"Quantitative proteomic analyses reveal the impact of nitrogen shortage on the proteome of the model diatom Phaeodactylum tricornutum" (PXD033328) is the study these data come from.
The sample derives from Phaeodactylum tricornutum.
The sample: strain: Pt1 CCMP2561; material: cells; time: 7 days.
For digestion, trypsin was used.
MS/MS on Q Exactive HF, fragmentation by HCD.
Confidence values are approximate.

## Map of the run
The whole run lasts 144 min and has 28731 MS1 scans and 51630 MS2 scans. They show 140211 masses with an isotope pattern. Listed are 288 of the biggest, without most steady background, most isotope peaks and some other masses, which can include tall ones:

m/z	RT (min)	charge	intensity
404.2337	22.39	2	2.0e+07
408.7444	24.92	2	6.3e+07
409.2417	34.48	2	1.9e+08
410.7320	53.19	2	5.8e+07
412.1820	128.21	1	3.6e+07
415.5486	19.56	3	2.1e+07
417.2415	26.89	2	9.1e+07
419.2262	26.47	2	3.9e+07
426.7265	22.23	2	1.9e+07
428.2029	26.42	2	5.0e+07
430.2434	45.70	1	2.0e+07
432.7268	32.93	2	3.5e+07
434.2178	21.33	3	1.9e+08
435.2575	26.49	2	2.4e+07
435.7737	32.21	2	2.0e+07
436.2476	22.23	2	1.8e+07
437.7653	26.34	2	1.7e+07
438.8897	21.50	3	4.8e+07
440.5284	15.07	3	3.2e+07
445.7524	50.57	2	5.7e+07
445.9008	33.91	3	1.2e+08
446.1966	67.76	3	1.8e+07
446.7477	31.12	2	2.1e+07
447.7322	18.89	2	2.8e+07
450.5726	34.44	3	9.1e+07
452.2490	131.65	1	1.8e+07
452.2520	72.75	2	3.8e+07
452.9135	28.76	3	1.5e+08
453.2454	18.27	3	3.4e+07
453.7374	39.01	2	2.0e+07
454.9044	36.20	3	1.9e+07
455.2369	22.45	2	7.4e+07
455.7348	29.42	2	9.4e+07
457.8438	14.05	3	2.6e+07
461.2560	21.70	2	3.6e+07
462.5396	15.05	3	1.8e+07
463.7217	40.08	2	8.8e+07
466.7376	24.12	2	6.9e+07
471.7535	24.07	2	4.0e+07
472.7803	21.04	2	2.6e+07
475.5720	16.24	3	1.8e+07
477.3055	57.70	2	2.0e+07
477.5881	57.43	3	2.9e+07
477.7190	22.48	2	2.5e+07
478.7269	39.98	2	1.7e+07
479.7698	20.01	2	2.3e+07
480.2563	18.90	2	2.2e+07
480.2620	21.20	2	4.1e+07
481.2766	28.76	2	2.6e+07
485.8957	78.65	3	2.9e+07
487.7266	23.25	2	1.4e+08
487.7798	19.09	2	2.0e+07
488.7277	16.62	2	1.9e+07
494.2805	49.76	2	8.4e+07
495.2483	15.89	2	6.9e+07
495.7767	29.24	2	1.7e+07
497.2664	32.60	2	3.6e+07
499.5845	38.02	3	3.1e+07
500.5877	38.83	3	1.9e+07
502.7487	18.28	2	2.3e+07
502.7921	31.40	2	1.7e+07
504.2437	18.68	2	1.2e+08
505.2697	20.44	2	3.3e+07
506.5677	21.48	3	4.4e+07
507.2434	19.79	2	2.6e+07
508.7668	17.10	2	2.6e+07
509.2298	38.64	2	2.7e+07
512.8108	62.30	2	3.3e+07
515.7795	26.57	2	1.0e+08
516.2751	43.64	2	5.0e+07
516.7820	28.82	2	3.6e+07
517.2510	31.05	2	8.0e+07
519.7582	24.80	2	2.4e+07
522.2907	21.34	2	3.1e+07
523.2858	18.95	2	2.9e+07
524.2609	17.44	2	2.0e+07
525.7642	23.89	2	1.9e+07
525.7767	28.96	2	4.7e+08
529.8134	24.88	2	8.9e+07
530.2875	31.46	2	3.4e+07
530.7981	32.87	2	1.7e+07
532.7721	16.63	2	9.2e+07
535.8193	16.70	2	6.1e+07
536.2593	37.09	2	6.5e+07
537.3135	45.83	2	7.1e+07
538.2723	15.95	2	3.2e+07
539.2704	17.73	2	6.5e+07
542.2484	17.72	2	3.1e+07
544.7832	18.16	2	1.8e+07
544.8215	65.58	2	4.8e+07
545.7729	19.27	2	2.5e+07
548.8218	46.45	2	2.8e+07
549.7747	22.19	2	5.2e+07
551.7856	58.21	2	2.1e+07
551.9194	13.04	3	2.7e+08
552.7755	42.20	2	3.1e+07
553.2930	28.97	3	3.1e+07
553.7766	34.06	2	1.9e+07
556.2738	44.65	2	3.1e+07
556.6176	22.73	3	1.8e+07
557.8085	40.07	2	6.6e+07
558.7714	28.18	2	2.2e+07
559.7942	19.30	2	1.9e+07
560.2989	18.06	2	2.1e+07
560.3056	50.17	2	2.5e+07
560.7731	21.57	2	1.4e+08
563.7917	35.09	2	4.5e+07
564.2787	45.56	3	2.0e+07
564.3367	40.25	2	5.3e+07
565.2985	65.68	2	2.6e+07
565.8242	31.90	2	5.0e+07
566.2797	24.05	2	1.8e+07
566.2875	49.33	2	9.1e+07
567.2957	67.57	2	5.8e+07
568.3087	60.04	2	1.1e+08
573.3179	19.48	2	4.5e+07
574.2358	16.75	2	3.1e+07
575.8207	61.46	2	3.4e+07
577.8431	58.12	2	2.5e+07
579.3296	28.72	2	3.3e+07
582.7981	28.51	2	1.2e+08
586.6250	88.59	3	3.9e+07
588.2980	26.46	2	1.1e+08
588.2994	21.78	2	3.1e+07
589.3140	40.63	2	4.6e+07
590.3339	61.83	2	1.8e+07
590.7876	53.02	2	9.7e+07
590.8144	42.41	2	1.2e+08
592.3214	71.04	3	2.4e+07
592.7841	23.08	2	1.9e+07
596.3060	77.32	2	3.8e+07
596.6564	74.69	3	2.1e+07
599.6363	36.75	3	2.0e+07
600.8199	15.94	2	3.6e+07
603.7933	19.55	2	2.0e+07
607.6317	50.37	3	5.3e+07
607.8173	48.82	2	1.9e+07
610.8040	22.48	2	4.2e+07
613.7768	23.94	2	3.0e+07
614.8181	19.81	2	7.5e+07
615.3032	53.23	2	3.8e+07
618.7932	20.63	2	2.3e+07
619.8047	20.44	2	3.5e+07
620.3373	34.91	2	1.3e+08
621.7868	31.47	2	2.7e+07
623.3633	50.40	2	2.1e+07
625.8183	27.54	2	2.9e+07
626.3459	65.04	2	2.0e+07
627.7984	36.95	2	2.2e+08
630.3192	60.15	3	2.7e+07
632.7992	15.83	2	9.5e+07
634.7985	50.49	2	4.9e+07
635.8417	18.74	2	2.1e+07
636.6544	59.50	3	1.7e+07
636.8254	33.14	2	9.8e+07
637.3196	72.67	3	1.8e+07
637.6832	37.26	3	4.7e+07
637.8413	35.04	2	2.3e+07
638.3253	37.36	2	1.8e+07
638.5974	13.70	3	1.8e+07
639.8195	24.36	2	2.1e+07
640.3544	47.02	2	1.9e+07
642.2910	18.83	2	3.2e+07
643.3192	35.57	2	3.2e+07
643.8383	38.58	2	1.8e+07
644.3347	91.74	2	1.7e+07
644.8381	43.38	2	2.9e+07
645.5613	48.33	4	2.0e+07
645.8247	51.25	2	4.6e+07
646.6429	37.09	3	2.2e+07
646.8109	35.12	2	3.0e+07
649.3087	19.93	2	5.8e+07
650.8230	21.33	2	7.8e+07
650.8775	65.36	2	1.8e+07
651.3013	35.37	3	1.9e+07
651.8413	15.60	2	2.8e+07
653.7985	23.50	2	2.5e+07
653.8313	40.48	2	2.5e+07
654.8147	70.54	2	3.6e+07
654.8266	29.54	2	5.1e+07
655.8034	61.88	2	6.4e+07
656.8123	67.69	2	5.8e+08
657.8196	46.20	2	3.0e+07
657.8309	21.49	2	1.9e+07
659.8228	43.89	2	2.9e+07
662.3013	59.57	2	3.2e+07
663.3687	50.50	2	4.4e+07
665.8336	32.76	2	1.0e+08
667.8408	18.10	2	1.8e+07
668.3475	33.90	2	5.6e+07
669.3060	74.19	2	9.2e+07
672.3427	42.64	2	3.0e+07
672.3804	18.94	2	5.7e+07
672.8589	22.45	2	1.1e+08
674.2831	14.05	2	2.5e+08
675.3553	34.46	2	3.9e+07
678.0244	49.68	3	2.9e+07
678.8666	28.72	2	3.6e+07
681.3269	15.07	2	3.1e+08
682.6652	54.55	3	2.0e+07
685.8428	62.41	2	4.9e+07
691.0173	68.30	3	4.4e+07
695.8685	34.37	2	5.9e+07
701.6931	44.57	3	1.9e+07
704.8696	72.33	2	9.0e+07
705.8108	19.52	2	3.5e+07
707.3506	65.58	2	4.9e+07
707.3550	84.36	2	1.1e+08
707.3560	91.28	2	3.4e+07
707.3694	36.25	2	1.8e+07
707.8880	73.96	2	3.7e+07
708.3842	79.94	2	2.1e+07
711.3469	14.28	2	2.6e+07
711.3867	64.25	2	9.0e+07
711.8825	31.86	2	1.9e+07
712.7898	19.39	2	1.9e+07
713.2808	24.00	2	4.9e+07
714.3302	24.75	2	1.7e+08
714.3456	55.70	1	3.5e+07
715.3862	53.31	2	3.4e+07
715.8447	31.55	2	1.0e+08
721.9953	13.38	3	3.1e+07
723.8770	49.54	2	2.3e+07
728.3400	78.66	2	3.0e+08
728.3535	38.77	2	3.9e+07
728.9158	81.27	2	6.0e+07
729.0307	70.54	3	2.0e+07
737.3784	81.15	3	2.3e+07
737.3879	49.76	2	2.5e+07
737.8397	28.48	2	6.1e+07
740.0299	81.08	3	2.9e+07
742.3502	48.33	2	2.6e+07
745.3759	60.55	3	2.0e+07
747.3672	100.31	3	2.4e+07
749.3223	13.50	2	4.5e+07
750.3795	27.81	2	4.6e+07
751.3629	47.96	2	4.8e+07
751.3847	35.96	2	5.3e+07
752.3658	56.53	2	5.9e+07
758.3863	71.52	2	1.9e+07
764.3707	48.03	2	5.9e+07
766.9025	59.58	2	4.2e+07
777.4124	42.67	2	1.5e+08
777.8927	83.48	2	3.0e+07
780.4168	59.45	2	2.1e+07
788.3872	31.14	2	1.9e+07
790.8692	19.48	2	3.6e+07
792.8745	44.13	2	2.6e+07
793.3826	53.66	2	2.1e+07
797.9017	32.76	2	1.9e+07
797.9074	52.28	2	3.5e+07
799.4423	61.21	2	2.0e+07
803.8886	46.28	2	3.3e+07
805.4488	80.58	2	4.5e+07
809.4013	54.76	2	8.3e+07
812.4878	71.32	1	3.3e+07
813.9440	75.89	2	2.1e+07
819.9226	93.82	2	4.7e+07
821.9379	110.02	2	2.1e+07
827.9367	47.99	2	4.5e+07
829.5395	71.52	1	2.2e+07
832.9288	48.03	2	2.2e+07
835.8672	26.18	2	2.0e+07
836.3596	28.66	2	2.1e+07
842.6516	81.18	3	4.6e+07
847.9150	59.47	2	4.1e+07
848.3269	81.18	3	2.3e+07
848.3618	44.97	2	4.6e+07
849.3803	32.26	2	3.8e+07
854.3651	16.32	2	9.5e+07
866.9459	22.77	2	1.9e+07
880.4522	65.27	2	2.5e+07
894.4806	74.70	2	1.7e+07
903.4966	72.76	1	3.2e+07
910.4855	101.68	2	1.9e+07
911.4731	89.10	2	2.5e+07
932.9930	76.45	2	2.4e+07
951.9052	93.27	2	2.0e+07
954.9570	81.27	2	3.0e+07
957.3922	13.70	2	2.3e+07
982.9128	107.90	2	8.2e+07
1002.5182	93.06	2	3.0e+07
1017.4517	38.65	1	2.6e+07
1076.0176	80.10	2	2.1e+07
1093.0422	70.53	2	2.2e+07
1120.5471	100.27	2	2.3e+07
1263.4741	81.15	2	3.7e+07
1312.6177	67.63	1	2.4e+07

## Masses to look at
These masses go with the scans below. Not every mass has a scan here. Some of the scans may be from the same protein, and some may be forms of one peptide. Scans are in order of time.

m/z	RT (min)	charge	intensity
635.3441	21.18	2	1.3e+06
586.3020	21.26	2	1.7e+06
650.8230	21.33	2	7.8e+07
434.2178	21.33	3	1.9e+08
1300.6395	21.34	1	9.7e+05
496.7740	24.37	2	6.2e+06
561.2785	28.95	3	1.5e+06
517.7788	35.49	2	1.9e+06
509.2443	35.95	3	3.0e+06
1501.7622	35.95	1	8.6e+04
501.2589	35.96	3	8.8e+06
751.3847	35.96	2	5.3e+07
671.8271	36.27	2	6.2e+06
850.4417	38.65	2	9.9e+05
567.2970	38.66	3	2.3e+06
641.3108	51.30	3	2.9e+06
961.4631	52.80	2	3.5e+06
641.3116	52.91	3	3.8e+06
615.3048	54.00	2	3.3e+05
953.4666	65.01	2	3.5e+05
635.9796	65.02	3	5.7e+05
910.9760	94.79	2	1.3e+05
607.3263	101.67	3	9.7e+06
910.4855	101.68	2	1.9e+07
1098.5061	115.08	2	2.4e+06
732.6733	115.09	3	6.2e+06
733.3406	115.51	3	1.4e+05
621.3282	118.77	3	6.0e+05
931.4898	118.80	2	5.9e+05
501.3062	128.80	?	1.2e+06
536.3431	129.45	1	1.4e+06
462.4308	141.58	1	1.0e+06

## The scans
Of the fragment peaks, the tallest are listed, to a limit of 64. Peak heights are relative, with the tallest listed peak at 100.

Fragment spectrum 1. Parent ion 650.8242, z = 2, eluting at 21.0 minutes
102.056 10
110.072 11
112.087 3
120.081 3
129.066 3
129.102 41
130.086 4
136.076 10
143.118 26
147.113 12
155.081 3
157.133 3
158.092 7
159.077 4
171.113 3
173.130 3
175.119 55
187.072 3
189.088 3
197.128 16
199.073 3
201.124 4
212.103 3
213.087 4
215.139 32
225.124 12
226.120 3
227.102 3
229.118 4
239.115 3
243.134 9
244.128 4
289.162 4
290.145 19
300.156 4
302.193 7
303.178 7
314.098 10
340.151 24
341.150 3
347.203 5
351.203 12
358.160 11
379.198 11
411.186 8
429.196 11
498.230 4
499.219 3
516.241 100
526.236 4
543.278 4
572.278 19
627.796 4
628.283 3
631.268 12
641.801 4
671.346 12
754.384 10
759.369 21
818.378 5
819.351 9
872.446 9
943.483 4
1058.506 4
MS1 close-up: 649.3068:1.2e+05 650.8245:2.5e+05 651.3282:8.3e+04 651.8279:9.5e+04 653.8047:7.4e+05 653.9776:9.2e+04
Likeliest peptide: ELDAIKDPEDR
Match confidence: 0.99
Fragment annotation: 175.119 = y1, 290.145 = y2, 516.241 = y4, 631.268 = y5, 759.369 = y6, 872.446 = y7, 943.483 = y8, 1058.506 = y9, 243.134 = b2, 358.160 = b3, 429.196 = b4, 158.092 = y1-NH3, 498.230 = y4-H2O, 499.219 = y4-NH3, 225.124 = b2-H2O, 340.151 = b3-H2O, 411.186 = b4-H2O, 102.056 = a1, 215.139 = a2, 159.077 = DA-CO internal, 187.072 = DA internal, 201.124 = LD-CO internal, 213.087 = DP internal, 227.102 = PE internal, 229.118 = LD internal, 244.128 = KD internal, 300.156 = LDA internal, 112.087 = imm. R-NH3

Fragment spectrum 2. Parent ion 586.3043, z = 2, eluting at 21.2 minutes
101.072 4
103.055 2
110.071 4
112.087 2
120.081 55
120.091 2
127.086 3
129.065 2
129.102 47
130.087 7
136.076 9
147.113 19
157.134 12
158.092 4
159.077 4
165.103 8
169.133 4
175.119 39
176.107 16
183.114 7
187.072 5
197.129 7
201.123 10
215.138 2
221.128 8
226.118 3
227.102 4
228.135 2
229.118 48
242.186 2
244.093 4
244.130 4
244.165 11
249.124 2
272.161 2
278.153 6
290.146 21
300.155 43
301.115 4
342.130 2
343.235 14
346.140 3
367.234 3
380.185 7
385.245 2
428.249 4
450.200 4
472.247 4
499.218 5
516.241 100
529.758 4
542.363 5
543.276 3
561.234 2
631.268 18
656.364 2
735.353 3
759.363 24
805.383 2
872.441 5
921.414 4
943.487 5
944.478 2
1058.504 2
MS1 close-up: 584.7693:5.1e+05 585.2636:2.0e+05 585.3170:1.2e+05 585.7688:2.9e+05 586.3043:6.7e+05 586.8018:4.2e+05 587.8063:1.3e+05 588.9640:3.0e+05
Against scan 1, this peptide measures about 129.04 Da lighter. Recurring here: that scan's y1, y2, y4, y5, y6, y7, y8 and y9. Shifted by that mass: scan 1's b3 to 229.118 (b2 here), b4 to 300.155 (b3 here).
Likeliest peptide: LDAIKDPEDR
Match confidence: 0.99
Fragment annotation: 175.119 = y1, 290.146 = y2, 516.241 = y4, 631.268 = y5, 759.363 = y6, 380.185 = y6++, 872.441 = y7, 943.487 = y8, 472.247 = y8++, 1058.504 = y9, 529.758 = y9++, 229.118 = b2, 300.155 = b3, 656.364 = b6, 158.092 = y1-NH3, 499.218 = y4-NH3, 201.123 = a2, 272.161 = a3, 159.077 = DA-CO internal, 187.072 = DA internal, 227.102 = PE internal, 242.186 = IK internal, 244.130 = KD internal, 342.130 = DPE internal, 428.249 = DAIK internal, 112.087 = imm. R-NH3

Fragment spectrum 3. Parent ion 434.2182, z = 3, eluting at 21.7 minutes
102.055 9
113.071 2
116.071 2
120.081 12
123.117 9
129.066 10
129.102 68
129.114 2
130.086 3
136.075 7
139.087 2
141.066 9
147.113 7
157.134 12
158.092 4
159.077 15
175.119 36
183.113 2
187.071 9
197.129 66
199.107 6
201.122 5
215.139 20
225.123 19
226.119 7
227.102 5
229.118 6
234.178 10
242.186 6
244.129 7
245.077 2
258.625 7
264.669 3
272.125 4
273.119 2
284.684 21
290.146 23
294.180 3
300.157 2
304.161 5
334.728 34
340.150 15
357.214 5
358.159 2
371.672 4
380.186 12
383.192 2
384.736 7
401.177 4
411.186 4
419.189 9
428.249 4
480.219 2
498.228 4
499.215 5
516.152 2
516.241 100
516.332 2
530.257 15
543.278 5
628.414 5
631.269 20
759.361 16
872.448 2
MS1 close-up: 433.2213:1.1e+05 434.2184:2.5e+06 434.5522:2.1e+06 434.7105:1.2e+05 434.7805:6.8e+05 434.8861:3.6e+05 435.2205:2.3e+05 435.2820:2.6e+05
Same neutral mass as scan 1, in a different charge state. Recurring here: scan 1's b3, y1, y2, y4, y5, y6 and y7.
Likeliest peptide: ELDAIKDPEDR
Match confidence: 0.99
Fragment annotation: 175.119 = y1, 290.146 = y2, 419.189 = y3, 516.241 = y4, 258.625 = y4++, 631.269 = y5, 759.361 = y6, 380.186 = y6++, 872.448 = y7, 358.159 = b3, 158.092 = y1-NH3, 273.119 = y2-NH3, 401.177 = y3-H2O, 498.228 = y4-H2O, 499.215 = y4-NH3, 371.672 = y6-NH3++, 225.123 = b2-H2O, 340.150 = b3-H2O, 411.186 = b4-H2O, 102.055 = a1, 215.139 = a2, 159.077 = DA-CO internal, 187.071 = DA internal, 199.107 = PE-CO internal, 201.122 = LD-CO internal, 227.102 = PE internal, 229.118 = LD internal, 242.186 = IK internal, 244.129 = KD internal, 245.077 = ED internal, 300.157 = LDA internal, 357.214 = IKD internal, 428.249 = DAIK internal, 129.114 = imm. R

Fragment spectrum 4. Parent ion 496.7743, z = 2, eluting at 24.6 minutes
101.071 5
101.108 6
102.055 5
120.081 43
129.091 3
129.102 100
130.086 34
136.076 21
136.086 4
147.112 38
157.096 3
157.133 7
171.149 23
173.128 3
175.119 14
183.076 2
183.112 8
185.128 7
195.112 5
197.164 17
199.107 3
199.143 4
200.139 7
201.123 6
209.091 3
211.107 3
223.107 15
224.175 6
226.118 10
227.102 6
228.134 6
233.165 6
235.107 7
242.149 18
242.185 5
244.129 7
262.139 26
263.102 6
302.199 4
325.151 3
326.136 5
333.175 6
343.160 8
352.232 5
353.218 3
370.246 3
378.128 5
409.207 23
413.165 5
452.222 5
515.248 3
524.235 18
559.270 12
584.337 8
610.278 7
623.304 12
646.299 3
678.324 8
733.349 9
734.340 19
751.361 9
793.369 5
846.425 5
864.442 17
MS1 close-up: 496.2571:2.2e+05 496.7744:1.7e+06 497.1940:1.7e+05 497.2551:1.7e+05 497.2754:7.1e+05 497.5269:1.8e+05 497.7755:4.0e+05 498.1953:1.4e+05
Likeliest peptide: KLQVDFDK
Match confidence: 0.99
Fragment annotation: 147.112 = y1, 262.139 = y2, 409.207 = y3, 524.235 = y4, 623.304 = y5, 751.361 = y6, 864.442 = y7, 242.185 = b2, 370.246 = b3, 584.337 = b5, 846.425 = b7, 129.102 = y1-H2O, 130.086 = y1-NH3, 244.129 = y2-H2O, 733.349 = y6-H2O, 734.340 = y6-NH3, 224.175 = b2-H2O, 352.232 = b3-H2O, 353.218 = b3-NH3, 101.108 = a1, 200.139 = QV-CO internal, 228.134 = QV internal, 235.107 = DF-CO internal, 242.149 = LQ internal, 263.102 = DF internal, 343.160 = QVD internal, 378.128 = DFD internal, 101.071 = imm. Q, 120.081 = imm. F

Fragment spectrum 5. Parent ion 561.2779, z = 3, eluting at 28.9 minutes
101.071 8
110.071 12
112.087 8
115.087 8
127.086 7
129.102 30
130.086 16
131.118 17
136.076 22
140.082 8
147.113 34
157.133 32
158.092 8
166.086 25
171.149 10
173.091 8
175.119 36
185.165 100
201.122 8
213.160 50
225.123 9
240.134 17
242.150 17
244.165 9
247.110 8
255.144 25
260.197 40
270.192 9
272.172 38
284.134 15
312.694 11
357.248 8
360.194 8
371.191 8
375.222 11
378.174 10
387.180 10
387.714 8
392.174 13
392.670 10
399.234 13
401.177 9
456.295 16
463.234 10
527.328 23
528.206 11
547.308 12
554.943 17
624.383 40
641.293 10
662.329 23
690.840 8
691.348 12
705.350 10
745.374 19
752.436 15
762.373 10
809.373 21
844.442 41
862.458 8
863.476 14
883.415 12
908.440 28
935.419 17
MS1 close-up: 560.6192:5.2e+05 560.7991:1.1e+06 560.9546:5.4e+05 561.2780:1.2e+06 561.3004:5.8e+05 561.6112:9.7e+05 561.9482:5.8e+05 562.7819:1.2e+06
Likeliest peptide: RIESYQEGAPAAIPR with an aluminium ion in place of three protons (+23.958 Da) (unlocalised)
Match confidence: 0.90
Fragment annotation: 175.119 = y1, 272.172 = y2, 456.295 = y4, 527.328 = y5, 624.383 = y6, 312.694 = y6++, 752.436 = y8, 270.192 = b2, 401.177 = b6++, 158.092 = y1-NH3, 255.144 = y2-NH3, 863.476 = y9-H2O, 127.086 = b2-NH3++, 392.174 = b6-H2O++, 240.134 = APA internal, 101.071 = imm. Q, 112.087 = imm. R-NH3, 136.076 = imm. Y

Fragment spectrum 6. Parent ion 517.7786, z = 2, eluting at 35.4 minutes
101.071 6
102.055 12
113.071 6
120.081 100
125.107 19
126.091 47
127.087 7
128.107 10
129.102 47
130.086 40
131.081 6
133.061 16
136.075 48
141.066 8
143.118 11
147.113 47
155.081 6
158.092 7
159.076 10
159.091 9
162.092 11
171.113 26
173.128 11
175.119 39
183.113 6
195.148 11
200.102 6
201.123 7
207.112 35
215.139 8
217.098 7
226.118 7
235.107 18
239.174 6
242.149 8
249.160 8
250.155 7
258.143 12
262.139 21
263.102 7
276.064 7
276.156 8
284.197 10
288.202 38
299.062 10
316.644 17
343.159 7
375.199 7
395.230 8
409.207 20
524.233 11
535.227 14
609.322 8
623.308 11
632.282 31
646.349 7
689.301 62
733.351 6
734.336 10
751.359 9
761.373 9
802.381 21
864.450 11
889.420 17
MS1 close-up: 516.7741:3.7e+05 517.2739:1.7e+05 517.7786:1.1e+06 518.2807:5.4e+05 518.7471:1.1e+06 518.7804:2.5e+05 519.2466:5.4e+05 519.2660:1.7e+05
Against scan 4, the neutral mass is about 42.01 Da heavier. Shared peaks include that scan's y1, y2, y3, y4, y5, y6 and y7. Moved by the same mass: that scan's b2 to 284.197.
Likeliest peptide: [Acetyl]-KLQVDFDK
Match confidence: 0.90
Fragment annotation: 147.113 = y1, 262.139 = y2, 409.207 = y3, 524.233 = y4, 623.308 = y5, 751.359 = y6, 864.450 = y7, 171.113 = b1, 284.197 = b2, 129.102 = y1-H2O, 130.086 = y1-NH3, 733.351 = y6-H2O, 734.336 = y6-NH3, 395.230 = b3-NH3, 609.322 = b5-NH3, 143.118 = a1, 343.159 = QVD internal, 101.071 = imm. Q, 120.081 = imm. F

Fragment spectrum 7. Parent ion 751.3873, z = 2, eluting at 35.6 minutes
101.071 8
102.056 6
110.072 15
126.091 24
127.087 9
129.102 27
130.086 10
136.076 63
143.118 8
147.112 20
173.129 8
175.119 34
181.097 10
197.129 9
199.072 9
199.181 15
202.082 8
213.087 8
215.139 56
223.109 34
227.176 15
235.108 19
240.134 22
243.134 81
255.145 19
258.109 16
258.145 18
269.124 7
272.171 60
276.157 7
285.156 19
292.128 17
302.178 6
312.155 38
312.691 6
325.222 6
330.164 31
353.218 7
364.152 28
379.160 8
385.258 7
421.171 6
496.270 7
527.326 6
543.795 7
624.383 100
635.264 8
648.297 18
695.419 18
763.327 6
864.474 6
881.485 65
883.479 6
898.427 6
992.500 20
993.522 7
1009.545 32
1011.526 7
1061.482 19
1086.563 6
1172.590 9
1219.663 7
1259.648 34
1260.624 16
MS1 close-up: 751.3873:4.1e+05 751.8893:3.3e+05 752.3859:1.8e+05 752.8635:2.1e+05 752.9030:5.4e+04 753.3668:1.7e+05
Against scan 5, this peptide measures about 180.05 Da lighter. The peaks in common include scan 5's y1, y2, y5 and y6.
Likeliest peptide: IESYQEGAPAAIPR
Match confidence: 0.99
Fragment annotation: 175.119 = y1, 272.171 = y2, 385.258 = y3, 527.326 = y5, 624.383 = y6, 695.419 = y7, 881.485 = y9, 1009.545 = y10, 1172.590 = y11, 1259.648 = y12, 243.134 = b2, 330.164 = b3, 255.145 = y2-NH3, 496.270 = y10-H2O++, 312.155 = b3-H2O, 215.139 = a2, 240.134 = APA internal, 258.109 = QE internal, 292.128 = YQ internal, 353.218 = PAAI internal, 379.160 = SYQ internal, 421.171 = YQE internal, 101.071 = imm. Q, 102.056 = imm. E, 136.076 = imm. Y

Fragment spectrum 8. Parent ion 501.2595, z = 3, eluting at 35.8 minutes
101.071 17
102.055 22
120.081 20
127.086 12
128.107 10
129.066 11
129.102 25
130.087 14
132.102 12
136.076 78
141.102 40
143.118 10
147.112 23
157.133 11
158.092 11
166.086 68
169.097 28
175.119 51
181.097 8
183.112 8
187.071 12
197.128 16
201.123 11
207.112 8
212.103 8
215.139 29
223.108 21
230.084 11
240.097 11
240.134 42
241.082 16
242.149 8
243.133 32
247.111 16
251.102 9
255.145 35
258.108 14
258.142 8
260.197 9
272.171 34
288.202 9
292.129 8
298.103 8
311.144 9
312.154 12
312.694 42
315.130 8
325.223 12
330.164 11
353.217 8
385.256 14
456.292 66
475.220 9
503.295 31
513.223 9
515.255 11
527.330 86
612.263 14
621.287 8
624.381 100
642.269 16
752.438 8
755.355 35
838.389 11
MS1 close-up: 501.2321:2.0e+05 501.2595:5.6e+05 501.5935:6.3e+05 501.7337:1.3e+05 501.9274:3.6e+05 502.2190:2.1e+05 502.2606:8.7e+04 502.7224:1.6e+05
The same neutral mass as scan 7, in a different charge state and at about the same time. Shared peaks include scan 7's b2, b3, y1, y2, y3, y5 and y6.
Likeliest peptide: IESYQEGAPAAIPR
Match confidence: 0.99
Fragment annotation: 175.119 = y1, 272.171 = y2, 385.256 = y3, 456.292 = y4, 527.330 = y5, 624.381 = y6, 312.694 = y6++, 752.438 = y8, 243.133 = b2, 330.164 = b3, 621.287 = b5, 158.092 = y1-NH3, 255.145 = y2-NH3, 312.154 = b3-H2O, 475.220 = b4-H2O, 215.139 = a2, 129.066 = GA internal, 141.102 = AP-CO internal, 169.097 = AP internal, 187.071 = EG internal, 223.108 = SY-CO internal, 240.097 = QE-H2O internal, 240.134 = APA internal, 251.102 = SY internal, 258.108 = QE internal, 292.129 = YQ internal, 315.130 = QEG internal, 353.217 = PAAI internal, 101.071 = imm. Q, 102.055 = imm. E, 136.076 = imm. Y

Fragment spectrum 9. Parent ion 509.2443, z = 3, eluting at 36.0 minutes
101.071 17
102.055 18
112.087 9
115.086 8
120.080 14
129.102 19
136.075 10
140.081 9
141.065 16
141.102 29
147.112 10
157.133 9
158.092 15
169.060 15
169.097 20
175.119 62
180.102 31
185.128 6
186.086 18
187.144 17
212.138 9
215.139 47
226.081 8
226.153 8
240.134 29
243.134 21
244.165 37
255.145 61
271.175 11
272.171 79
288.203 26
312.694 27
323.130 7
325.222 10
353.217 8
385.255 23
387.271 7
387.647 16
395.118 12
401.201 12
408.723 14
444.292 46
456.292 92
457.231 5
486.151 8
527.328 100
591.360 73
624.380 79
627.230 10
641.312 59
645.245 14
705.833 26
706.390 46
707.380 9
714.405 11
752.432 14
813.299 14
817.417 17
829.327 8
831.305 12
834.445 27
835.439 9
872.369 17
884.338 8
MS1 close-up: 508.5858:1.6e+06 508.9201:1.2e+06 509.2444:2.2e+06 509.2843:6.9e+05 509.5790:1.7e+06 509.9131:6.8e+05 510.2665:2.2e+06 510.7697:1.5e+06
Against scan 7, the neutral mass is about 23.95 Da heavier. Recurring here: scan 7's y1, y2, y3, y5 and y6.
Likeliest peptide: IESYQEGAPAAIPR with an aluminium ion in place of three protons (+23.958 Da) (unlocalised)
Match confidence: 0.90
Fragment annotation: 175.119 = y1, 272.171 = y2, 385.255 = y3, 456.292 = y4, 527.328 = y5, 624.380 = y6, 312.694 = y6++, 645.245 = b5, 831.305 = b7, 158.092 = y1-NH3, 255.145 = y2-NH3, 627.230 = b5-H2O, 813.299 = b7-H2O, 884.338 = b8-H2O, 141.102 = AP-CO internal, 157.133 = AI-CO internal, 169.097 = AP internal, 185.128 = AI internal, 240.134 = APA internal, 353.217 = PAAI internal, 101.071 = imm. Q, 102.055 = imm. E, 112.087 = imm. R-NH3, 136.075 = imm. Y

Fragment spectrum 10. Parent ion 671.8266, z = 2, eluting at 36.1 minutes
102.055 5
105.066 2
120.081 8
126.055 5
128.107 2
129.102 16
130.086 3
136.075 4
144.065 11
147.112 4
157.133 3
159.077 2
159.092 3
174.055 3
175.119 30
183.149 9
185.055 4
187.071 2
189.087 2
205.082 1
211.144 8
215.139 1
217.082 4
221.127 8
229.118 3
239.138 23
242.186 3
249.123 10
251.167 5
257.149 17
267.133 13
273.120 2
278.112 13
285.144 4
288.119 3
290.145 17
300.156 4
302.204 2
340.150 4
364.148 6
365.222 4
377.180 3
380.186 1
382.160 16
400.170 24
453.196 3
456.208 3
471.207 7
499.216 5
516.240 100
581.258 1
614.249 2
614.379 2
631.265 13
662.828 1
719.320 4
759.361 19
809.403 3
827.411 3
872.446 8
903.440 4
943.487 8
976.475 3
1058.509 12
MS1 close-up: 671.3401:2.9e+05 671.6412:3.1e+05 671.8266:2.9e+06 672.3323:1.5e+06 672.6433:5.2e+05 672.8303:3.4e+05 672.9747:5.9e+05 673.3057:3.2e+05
Compared with scan 1, the neutral mass is about 42.00 Da heavier. Recurring here: scan 1's y1, y2, y4, y5, y6, y7, y8 and y9. Moved by the same mass: that scan's b2 to 285.144, b3 to 400.170, b4 to 471.207.
Likeliest peptide: [Acetyl]-ELDAIKDPEDR
Match confidence: 0.75
Alternatives: another sequence or form - 0.25
Fragment annotation: 175.119 = y1, 290.145 = y2, 516.240 = y4, 631.265 = y5, 759.361 = y6, 380.186 = y6++, 872.446 = y7, 943.487 = y8, 1058.509 = y9, 285.144 = b2, 400.170 = b3, 471.207 = b4, 827.411 = b7, 273.120 = y2-NH3, 499.216 = y4-NH3, 267.133 = b2-H2O, 382.160 = b3-H2O, 453.196 = b4-H2O, 809.403 = b7-H2O, 144.065 = a1, 257.149 = a2, 662.828 = precursor-H2O++, 159.077 = DA-CO internal, 187.071 = DA internal, 229.118 = LD internal, 242.186 = IK internal, 300.156 = LDA internal, 102.055 = imm. E

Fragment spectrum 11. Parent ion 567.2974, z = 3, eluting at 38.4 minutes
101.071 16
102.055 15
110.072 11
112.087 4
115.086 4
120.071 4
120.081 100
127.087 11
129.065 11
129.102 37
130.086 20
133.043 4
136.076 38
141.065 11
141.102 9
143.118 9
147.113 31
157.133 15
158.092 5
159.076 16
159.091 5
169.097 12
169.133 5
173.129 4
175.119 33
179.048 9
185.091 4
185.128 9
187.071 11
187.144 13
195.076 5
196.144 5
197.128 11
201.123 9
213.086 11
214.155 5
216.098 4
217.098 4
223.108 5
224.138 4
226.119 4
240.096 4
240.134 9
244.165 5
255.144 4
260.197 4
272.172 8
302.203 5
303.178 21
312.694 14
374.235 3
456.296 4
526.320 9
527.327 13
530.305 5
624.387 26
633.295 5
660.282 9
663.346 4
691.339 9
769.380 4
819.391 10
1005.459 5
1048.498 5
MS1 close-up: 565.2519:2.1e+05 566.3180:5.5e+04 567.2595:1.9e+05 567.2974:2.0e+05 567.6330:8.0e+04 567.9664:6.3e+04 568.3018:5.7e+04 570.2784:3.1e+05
Against scan 5, the neutral mass is about 18.06 Da heavier. Shared peaks include that scan's y1, y2, y4, y5, y6 and y6++.
Likeliest peptide: [Acetyl]-RIESYQEGAPAAIPR
Match confidence: 0.60
Alternatives: another sequence or form - 0.40
Fragment annotation: 175.119 = y1, 272.172 = y2, 456.296 = y4, 527.327 = y5, 624.387 = y6, 312.694 = y6++, 691.339 = b5, 819.391 = b6, 1005.459 = b8, 158.092 = y1-NH3, 255.144 = y2-NH3, 663.346 = a5, 226.119 = GAP internal, 240.134 = APA internal, 101.071 = imm. Q, 102.055 = imm. E, 112.087 = imm. R-NH3, 136.076 = imm. Y

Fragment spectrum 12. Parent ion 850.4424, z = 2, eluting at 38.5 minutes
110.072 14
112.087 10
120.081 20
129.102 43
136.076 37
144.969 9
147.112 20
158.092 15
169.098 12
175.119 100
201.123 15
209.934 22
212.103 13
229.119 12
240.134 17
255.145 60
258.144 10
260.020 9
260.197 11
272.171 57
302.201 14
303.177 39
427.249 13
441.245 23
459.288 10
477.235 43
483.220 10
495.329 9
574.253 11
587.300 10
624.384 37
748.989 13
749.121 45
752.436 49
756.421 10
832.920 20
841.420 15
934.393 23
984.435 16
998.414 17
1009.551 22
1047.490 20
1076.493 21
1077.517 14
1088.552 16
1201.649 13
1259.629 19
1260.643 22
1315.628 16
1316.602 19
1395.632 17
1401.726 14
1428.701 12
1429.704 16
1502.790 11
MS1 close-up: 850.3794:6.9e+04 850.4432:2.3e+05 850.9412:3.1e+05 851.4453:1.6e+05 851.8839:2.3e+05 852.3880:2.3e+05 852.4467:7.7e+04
Compared with scan 5, this peptide measures about 18.06 Da heavier. Shared peaks include scan 5's y1, y2, y6 and y8.
Likeliest peptide: [Acetyl]-RIESYQEGAPAAIPR
Match confidence: 0.85
Alternatives: another sequence or form - 0.15
Fragment annotation: 175.119 = y1, 272.171 = y2, 624.384 = y6, 752.436 = y8, 1009.551 = y10, 1259.629 = y12, 441.245 = b3, 1076.493 = b9, 1315.628 = b12, 1428.701 = b13, 158.092 = y1-NH3, 255.145 = y2-NH3, 841.420 = precursor-H2O++, 169.098 = AP internal, 240.134 = APA internal, 112.087 = imm. R-NH3, 136.076 = imm. Y, 1260.643 = y12 13C, 1429.704 = b13 13C

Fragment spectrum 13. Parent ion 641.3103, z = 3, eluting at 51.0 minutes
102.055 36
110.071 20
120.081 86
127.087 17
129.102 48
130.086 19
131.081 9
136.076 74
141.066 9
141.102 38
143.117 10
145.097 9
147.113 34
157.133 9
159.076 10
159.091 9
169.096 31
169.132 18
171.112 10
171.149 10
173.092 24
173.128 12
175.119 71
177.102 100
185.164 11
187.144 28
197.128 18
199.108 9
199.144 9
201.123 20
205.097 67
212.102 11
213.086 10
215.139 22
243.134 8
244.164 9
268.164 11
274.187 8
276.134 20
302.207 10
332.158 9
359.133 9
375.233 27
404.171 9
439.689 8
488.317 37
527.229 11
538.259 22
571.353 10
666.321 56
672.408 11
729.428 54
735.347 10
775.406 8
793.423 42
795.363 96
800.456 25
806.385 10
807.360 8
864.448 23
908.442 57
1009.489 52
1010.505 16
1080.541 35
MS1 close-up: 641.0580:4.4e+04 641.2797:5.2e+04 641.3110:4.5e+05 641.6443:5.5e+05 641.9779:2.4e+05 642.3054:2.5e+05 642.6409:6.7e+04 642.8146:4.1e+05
Likeliest peptide: APPNM[Oxidation]IMGTEAGTM[Oxidation]LTVR
Match confidence: 0.65
Alternatives: APPNMIM[Oxidation]GTEAGTM[Oxidation]LTVR - 0.25
The site of the modification is ambiguous.
Fragment annotation, taking the likeliest candidate: 175.119 = y1, 274.187 = y2, 375.233 = y3, 488.317 = y4, 793.423 = y7, 864.448 = y8, 169.096 = b2, 527.229 = b5, 571.353 = y5-CH4SO, 775.406 = y7-H2O, 800.456 = y8-CH4SO, 141.102 = a2, 102.055 = imm. E

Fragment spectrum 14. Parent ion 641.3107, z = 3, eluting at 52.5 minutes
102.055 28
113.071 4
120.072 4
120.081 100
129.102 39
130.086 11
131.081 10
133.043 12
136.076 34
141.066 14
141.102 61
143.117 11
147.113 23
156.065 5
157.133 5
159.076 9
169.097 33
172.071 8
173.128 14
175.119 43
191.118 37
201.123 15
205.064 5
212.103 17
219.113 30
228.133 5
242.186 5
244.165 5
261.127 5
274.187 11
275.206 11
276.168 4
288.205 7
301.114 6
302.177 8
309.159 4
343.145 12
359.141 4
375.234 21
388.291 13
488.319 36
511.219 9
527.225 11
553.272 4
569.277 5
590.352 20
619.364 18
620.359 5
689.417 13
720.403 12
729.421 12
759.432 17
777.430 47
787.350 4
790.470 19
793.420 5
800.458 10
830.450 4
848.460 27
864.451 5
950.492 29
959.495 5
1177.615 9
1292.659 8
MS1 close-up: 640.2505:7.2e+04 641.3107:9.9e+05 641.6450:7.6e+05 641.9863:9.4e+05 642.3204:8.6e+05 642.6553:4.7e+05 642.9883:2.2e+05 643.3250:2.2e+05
Likeliest peptide: APPNM[Oxidation]IM[Oxidation]GTEAGTMLTVR
Match confidence: 0.99
Fragment annotation: 175.119 = y1, 274.187 = y2, 375.234 = y3, 488.319 = y4, 619.364 = y5, 720.403 = y6, 777.430 = y7, 848.460 = y8, 169.097 = b2, 527.225 = b5, 787.350 = b7, 830.450 = y8-H2O, 959.495 = y9-H2O, 141.102 = a2, 359.141 = PNM[Oxidation] internal, 569.277 = PPNM[Oxidation]I internal, 102.055 = imm. E

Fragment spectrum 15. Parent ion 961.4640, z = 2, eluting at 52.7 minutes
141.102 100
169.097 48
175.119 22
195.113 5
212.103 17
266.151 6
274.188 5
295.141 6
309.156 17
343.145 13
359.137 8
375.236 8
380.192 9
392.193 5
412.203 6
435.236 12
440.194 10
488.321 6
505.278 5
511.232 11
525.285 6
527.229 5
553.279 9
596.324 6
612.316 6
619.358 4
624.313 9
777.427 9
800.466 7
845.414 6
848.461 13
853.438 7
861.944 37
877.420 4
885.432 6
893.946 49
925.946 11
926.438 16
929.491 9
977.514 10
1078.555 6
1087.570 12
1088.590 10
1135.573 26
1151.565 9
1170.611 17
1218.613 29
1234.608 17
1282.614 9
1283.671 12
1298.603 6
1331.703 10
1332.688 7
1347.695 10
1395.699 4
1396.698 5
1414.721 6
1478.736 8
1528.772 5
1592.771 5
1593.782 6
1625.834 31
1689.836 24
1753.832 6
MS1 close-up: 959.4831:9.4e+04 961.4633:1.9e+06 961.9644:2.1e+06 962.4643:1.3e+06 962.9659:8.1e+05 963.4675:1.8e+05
Same neutral mass as scan 14, in a different charge state and at about the same time. Shared peaks include that scan's b5, y1, y2, y3, y4, y5, y7 and y8.
Likeliest peptide: APPNM[Oxidation]IM[Oxidation]GTEAGTMLTVR
Match confidence: 0.99
Fragment annotation: 175.119 = y1, 274.188 = y2, 375.236 = y3, 488.321 = y4, 619.358 = y5, 777.427 = y7, 848.461 = y8, 977.514 = y9, 1078.555 = y10, 1135.573 = y11, 1282.614 = y12, 1395.699 = y13, 1753.832 = y16, 877.420 = y16++, 925.946 = y17++, 169.097 = b2, 266.151 = b3, 380.192 = b4, 527.229 = b5, 1218.613 = y12-CH4SO, 1331.703 = y13-CH4SO, 1478.736 = y14-CH4SO, 1592.771 = y15-CH4SO, 1689.836 = y16-CH4SO, 845.414 = y16-CH4SO++, 893.946 = y17-CH4SO++, 141.102 = a2, 309.156 = PPN internal, 359.137 = PNM[Oxidation] internal, 1396.698 = y13 13C, 1593.782 = y15-CH4SO 13C

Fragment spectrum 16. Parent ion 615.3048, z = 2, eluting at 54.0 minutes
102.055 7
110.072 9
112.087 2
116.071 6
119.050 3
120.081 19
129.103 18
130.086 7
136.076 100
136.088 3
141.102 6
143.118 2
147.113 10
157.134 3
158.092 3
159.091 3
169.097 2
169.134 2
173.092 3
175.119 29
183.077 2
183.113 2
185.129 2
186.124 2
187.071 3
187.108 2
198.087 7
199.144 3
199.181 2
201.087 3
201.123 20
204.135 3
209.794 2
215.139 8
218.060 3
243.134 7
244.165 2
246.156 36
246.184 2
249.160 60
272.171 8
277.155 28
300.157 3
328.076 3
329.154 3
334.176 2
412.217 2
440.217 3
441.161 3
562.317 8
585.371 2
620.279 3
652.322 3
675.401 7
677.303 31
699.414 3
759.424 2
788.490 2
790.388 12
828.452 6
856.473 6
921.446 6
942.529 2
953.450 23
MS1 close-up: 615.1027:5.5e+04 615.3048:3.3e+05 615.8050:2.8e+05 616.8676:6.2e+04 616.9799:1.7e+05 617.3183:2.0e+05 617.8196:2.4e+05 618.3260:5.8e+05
Likeliest peptide: YLYIGC[Carbamidomethyl]VDAR
Match confidence: 0.99
Fragment annotation: 175.119 = y1, 246.156 = y2, 620.279 = y5, 677.303 = y6, 790.388 = y7, 953.450 = y8, 277.155 = b2, 440.217 = b3, 158.092 = y1-NH3, 249.160 = a2, 187.071 = DA internal, 218.060 = GC[Carbamidomethyl] internal, 334.176 = YIG internal, 112.087 = imm. R-NH3, 136.076 = imm. Y

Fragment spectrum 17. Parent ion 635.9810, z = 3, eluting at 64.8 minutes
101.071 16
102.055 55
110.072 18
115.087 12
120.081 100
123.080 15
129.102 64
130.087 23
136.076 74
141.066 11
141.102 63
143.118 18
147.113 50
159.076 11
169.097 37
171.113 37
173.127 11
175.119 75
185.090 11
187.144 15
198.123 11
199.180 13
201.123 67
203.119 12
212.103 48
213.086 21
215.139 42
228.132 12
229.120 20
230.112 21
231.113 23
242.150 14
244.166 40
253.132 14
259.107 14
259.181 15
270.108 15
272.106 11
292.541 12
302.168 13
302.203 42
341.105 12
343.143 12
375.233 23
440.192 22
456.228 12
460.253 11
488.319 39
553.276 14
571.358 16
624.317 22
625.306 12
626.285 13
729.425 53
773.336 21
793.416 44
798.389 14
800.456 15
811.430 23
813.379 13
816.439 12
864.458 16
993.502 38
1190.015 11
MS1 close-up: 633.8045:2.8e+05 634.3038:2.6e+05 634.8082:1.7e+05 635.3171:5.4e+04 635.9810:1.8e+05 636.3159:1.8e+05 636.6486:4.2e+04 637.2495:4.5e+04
Relative to scan 14, this peptide measures about 15.99 Da lighter. Recurring here: scan 14's b2, y1, y3 and y4.
Likeliest peptide: APPNMIMGTEAGTM[Oxidation]LTVR
Match confidence: 0.90
Fragment annotation: 175.119 = y1, 375.233 = y3, 488.319 = y4, 793.416 = y7, 864.458 = y8, 993.502 = y9, 169.097 = b2, 624.317 = b6, 571.358 = y5-CH4SO, 729.425 = y7-CH4SO, 141.102 = a2, 212.103 = AGT-H2O internal, 230.112 = AGT internal, 343.143 = PNM internal, 456.228 = PNMI internal, 553.276 = PPNMI internal, 102.055 = imm. E

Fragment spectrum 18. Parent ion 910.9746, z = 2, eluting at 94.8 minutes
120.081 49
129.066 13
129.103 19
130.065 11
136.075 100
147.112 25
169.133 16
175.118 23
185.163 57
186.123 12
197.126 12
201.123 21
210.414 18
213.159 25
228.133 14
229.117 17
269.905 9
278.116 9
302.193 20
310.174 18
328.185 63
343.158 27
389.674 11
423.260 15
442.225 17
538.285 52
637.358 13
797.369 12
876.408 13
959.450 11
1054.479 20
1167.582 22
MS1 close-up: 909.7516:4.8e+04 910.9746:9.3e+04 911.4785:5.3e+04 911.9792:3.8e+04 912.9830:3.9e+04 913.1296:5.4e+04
Likeliest peptide: LVDLNVIEQC[Carbamidomethyl]VN[Deamidated]LYK
Match confidence: 0.98
Fragment annotation: 147.112 = y1, 310.174 = y2, 423.260 = y3, 538.285 = y4, 637.358 = y5, 1054.479 = y8, 1167.582 = y9, 213.159 = b2, 328.185 = b3, 129.103 = y1-H2O, 185.163 = a2, 201.123 = DL-CO internal, 228.133 = LN internal, 229.117 = DL internal, 343.158 = DLN internal, 442.225 = VDLN internal, 136.075 = imm. Y

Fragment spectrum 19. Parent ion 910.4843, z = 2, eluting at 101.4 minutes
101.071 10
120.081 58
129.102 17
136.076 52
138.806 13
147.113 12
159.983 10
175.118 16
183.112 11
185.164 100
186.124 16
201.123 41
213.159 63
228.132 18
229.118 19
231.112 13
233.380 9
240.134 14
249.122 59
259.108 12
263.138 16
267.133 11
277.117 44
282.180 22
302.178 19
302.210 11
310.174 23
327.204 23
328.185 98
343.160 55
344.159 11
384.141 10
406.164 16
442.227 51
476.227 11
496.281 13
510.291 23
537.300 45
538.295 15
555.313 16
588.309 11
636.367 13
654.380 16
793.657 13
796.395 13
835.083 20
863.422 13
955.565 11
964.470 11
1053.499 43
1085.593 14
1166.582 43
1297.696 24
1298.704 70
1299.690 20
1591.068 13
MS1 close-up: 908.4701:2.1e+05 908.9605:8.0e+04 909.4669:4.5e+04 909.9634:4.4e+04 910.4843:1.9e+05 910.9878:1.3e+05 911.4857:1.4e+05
Compared with scan 18, the neutral mass is about 0.98 Da lighter. Recurring here: scan 18's b2, b3, y1 and y2. Moved by the same mass: scan 18's y4 to 537.300, y5 to 636.367, y8 to 1053.499, y9 to 1166.582.
Likeliest peptide: LVDLNVIEQC[Carbamidomethyl]VNLYK
Match confidence: 0.99
Fragment annotation: 147.113 = y1, 310.174 = y2, 537.300 = y4, 636.367 = y5, 796.395 = y6, 1053.499 = y8, 1166.582 = y9, 213.159 = b2, 328.185 = b3, 555.313 = b5, 654.380 = b6, 129.102 = y1-H2O, 185.164 = a2, 327.204 = LNV internal, 343.160 = DLN internal, 442.227 = VDLN internal, 101.071 = imm. Q, 136.076 = imm. Y

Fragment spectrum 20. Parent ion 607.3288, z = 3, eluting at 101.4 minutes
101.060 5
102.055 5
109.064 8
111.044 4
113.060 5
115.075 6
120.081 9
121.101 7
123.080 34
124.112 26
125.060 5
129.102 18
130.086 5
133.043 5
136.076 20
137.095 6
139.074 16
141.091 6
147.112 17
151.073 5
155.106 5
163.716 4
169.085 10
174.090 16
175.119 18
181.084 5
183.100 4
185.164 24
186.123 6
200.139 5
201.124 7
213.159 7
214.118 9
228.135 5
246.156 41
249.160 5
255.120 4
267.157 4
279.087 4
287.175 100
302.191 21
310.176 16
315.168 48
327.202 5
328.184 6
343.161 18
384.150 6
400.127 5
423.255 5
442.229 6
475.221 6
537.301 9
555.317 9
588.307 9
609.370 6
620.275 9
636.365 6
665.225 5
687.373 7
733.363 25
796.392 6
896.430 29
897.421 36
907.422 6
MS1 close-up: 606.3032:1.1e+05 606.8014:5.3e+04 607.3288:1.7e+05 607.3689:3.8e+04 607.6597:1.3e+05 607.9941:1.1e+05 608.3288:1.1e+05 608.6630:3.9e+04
Same neutral mass as scan 19, in a different charge state and at about the same time. Recurring here: that scan's b2, b3, b5, y1, y2, y4, y5 and y6.
Likeliest peptide: LVDLNVIEQC[Carbamidomethyl]VNLYK
Match confidence: 0.90
Fragment annotation: 147.112 = y1, 310.176 = y2, 423.255 = y3, 537.301 = y4, 636.365 = y5, 796.392 = y6, 213.159 = b2, 328.184 = b3, 555.317 = b5, 129.102 = y1-H2O, 130.086 = y1-NH3, 907.422 = y7-NH3, 185.164 = a2, 102.055 = imm. E, 133.043 = imm. C(cam), 136.076 = imm. Y

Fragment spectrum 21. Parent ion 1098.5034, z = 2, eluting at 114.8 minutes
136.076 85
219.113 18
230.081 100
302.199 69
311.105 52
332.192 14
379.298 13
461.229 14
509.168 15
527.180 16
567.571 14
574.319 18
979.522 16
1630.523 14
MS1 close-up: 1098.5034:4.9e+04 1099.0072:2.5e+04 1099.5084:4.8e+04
Likeliest peptide: YM[Oxidation]SELDAIYDLYELENAK
Match confidence: 0.90
Fragment annotation: 332.192 = y3, 574.319 = y5, 311.105 = b2, 527.180 = b4, 509.168 = b4-H2O, 136.076 = imm. Y

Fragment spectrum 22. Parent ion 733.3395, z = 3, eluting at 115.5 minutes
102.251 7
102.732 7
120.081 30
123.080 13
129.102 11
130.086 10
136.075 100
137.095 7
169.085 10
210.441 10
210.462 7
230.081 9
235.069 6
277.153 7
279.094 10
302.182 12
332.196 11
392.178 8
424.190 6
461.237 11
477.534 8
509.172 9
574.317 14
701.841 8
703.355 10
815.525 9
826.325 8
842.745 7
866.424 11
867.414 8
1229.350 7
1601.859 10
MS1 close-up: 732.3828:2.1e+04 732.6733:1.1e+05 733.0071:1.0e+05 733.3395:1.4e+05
Likeliest peptide: YM[Oxidation]SELDAIYDLYELENAK selected as M+2
Match confidence: 0.90
Fragment annotation: 332.196 = y3, 461.237 = y4, 574.317 = y5, 703.355 = y6, 866.424 = y7, 826.325 = b7, 129.102 = y1-H2O, 130.086 = y1-NH3, 509.172 = b4-H2O, 277.153 = IY internal, 279.094 = YD internal, 392.178 = IYD internal, 136.075 = imm. Y

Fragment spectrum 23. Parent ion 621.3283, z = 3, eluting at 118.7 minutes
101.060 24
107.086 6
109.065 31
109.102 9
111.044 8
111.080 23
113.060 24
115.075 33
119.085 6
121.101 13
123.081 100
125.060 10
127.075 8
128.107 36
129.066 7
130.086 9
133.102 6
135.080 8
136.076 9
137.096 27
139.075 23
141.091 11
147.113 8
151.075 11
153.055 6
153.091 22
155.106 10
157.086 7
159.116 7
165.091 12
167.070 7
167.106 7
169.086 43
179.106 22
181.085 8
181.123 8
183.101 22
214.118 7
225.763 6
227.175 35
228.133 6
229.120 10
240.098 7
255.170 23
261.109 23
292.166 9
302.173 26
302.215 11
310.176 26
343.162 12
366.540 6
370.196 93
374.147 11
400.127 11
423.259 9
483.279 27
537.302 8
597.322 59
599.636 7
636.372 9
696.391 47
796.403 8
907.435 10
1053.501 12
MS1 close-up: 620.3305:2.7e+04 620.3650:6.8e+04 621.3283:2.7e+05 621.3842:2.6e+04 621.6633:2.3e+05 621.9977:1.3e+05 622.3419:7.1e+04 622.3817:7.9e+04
Relative to scan 20, the neutral mass is about 42.00 Da heavier. The peaks in common include scan 20's y1, y2, y3, y4, y5 and y6. Shifted by that mass: that scan's b5 to 597.322.
Likeliest peptide: [Acetyl]-LVDLNVIEQC[Carbamidomethyl]VNLYK
Match confidence: 0.90
Fragment annotation: 147.113 = y1, 310.176 = y2, 423.259 = y3, 537.302 = y4, 636.372 = y5, 796.403 = y6, 1053.501 = y8, 255.170 = b2, 370.196 = b3, 483.279 = b4, 597.322 = b5, 696.391 = b6, 130.086 = y1-NH3, 292.166 = y2-H2O, 907.435 = y7-NH3, 128.107 = a1, 227.175 = a2, 343.162 = DLN internal, 374.147 = C[Carbamidomethyl]VN internal, 136.076 = imm. Y

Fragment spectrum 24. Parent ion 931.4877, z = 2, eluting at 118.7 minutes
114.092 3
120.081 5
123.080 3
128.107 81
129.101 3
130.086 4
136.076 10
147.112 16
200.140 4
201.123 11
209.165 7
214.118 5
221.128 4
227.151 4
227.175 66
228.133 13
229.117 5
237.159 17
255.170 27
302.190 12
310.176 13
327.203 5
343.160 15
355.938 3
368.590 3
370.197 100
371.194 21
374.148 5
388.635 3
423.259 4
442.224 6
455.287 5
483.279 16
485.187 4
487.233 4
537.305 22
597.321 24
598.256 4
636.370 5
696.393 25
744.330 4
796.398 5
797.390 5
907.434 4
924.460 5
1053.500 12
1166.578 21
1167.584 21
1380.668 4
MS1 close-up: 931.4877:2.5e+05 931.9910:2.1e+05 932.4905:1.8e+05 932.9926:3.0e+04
Same neutral mass as scan 23, in a different charge state and at about the same time. Recurring here: that scan's b6, y1, y2, y3, y4, y5, y6 and y8.
Likeliest peptide: [Acetyl]-LVDLNVIEQC[Carbamidomethyl]VNLYK
Match confidence: 0.90
Fragment annotation: 147.112 = y1, 310.176 = y2, 423.259 = y3, 537.305 = y4, 636.370 = y5, 796.398 = y6, 924.460 = y7, 1053.500 = y8, 1166.578 = y9, 255.170 = b2, 370.197 = b3, 483.279 = b4, 597.321 = b5, 696.393 = b6, 129.101 = y1-H2O, 130.086 = y1-NH3, 907.434 = y7-NH3, 237.159 = b2-H2O, 128.107 = a1, 227.175 = a2, 455.287 = a4, 200.140 = LN-CO internal, 201.123 = DL-CO internal, 214.118 = NV internal, 228.133 = LN internal, 229.117 = DL internal, 327.203 = LNV internal, 343.160 = DLN internal, 371.194 = IEQ internal, 374.148 = C[Carbamidomethyl]VN internal, 487.233 = C[Carbamidomethyl]VNL internal, 136.076 = imm. Y, 1167.584 = y9 13C

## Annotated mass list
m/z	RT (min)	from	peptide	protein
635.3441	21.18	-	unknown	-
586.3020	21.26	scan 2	LDAIKDPEDR	Carbonic anhydrase (Q945G8)
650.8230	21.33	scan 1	ELDAIKDPEDR	Carbonic anhydrase (Q945G8)
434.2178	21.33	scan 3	ELDAIKDPEDR	Carbonic anhydrase (Q945G8)
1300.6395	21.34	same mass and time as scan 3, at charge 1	ELDAIKDPEDR	Carbonic anhydrase (Q945G8)
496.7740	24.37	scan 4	KLQVDFDK	Carbonic anhydrase (Q945G8)
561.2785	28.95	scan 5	RIESYQEGAPAAIPR with an aluminium ion in place of three protons (+23.958 Da) (unlocalised)	Carbonic anhydrase (Q945G8)
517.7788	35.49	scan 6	[Acetyl]-KLQVDFDK	Carbonic anhydrase (Q945G8)
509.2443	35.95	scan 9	IESYQEGAPAAIPR plus an aluminium ion in place of three protons (+23.958 Da), site not determined	Carbonic anhydrase (Q945G8)
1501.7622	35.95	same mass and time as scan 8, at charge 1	IESYQEGAPAAIPR	Carbonic anhydrase (Q945G8)
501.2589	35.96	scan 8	IESYQEGAPAAIPR	Carbonic anhydrase (Q945G8)
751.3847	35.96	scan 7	IESYQEGAPAAIPR	Carbonic anhydrase (Q945G8)
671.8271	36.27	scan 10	[Acetyl]-ELDAIKDPEDR (uncertain)	Carbonic anhydrase (Q945G8), if the peptide is right
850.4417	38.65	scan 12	[Acetyl]-RIESYQEGAPAAIPR	Carbonic anhydrase (Q945G8)
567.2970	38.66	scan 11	[Acetyl]-RIESYQEGAPAAIPR (uncertain)	Carbonic anhydrase (Q945G8), if the peptide is right
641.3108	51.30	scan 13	APPNM[Oxidation]IMGTEAGTM[Oxidation]LTVR (site uncertain)	Carbonic anhydrase (Q945G8)
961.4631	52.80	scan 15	APPNM[Oxidation]IM[Oxidation]GTEAGTMLTVR	Carbonic anhydrase (Q945G8)
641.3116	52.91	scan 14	APPNM[Oxidation]IM[Oxidation]GTEAGTMLTVR	Carbonic anhydrase (Q945G8)
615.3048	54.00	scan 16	YLYIGC[Carbamidomethyl]VDAR	Carbonic anhydrase (Q945G8)
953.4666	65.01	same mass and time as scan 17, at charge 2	APPNMIMGTEAGTM[Oxidation]LTVR	Carbonic anhydrase (Q945G8)
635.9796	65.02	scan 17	APPNMIMGTEAGTM[Oxidation]LTVR	Carbonic anhydrase (Q945G8)
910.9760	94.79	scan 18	LVDLNVIEQC[Carbamidomethyl]VN[Deamidated]LYK	Carbonic anhydrase (Q945G8)
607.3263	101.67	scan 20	LVDLNVIEQC[Carbamidomethyl]VNLYK	Carbonic anhydrase (Q945G8)
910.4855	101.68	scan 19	LVDLNVIEQC[Carbamidomethyl]VNLYK	Carbonic anhydrase (Q945G8)
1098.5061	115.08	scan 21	YM[Oxidation]SELDAIYDLYELENAK	Carbonic anhydrase (Q945G8)
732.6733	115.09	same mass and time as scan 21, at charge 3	YM[Oxidation]SELDAIYDLYELENAK	Carbonic anhydrase (Q945G8)
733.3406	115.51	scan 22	YM[Oxidation]SELDAIYDLYELENAK selected as M+2	Carbonic anhydrase (Q945G8)
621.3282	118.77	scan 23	[Acetyl]-LVDLNVIEQC[Carbamidomethyl]VNLYK	Carbonic anhydrase (Q945G8)
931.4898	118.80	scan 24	[Acetyl]-LVDLNVIEQC[Carbamidomethyl]VNLYK	Carbonic anhydrase (Q945G8)
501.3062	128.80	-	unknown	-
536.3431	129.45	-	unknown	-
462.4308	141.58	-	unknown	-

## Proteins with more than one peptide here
- Scans 1, 2, 3, 4, 5, 6, 7, 8, 9, 12, 13, 14, 15, 16, 17, 18, 19, 20, 21, 22, 23 and 24: 9 peptides of Carbonic anhydrase (CA, Q945G8). These scans cover residues 92-119, 189-199, 203-217, 225-239 and 254-279 of its 282 residues. Scans 10 and 11 may belong here too.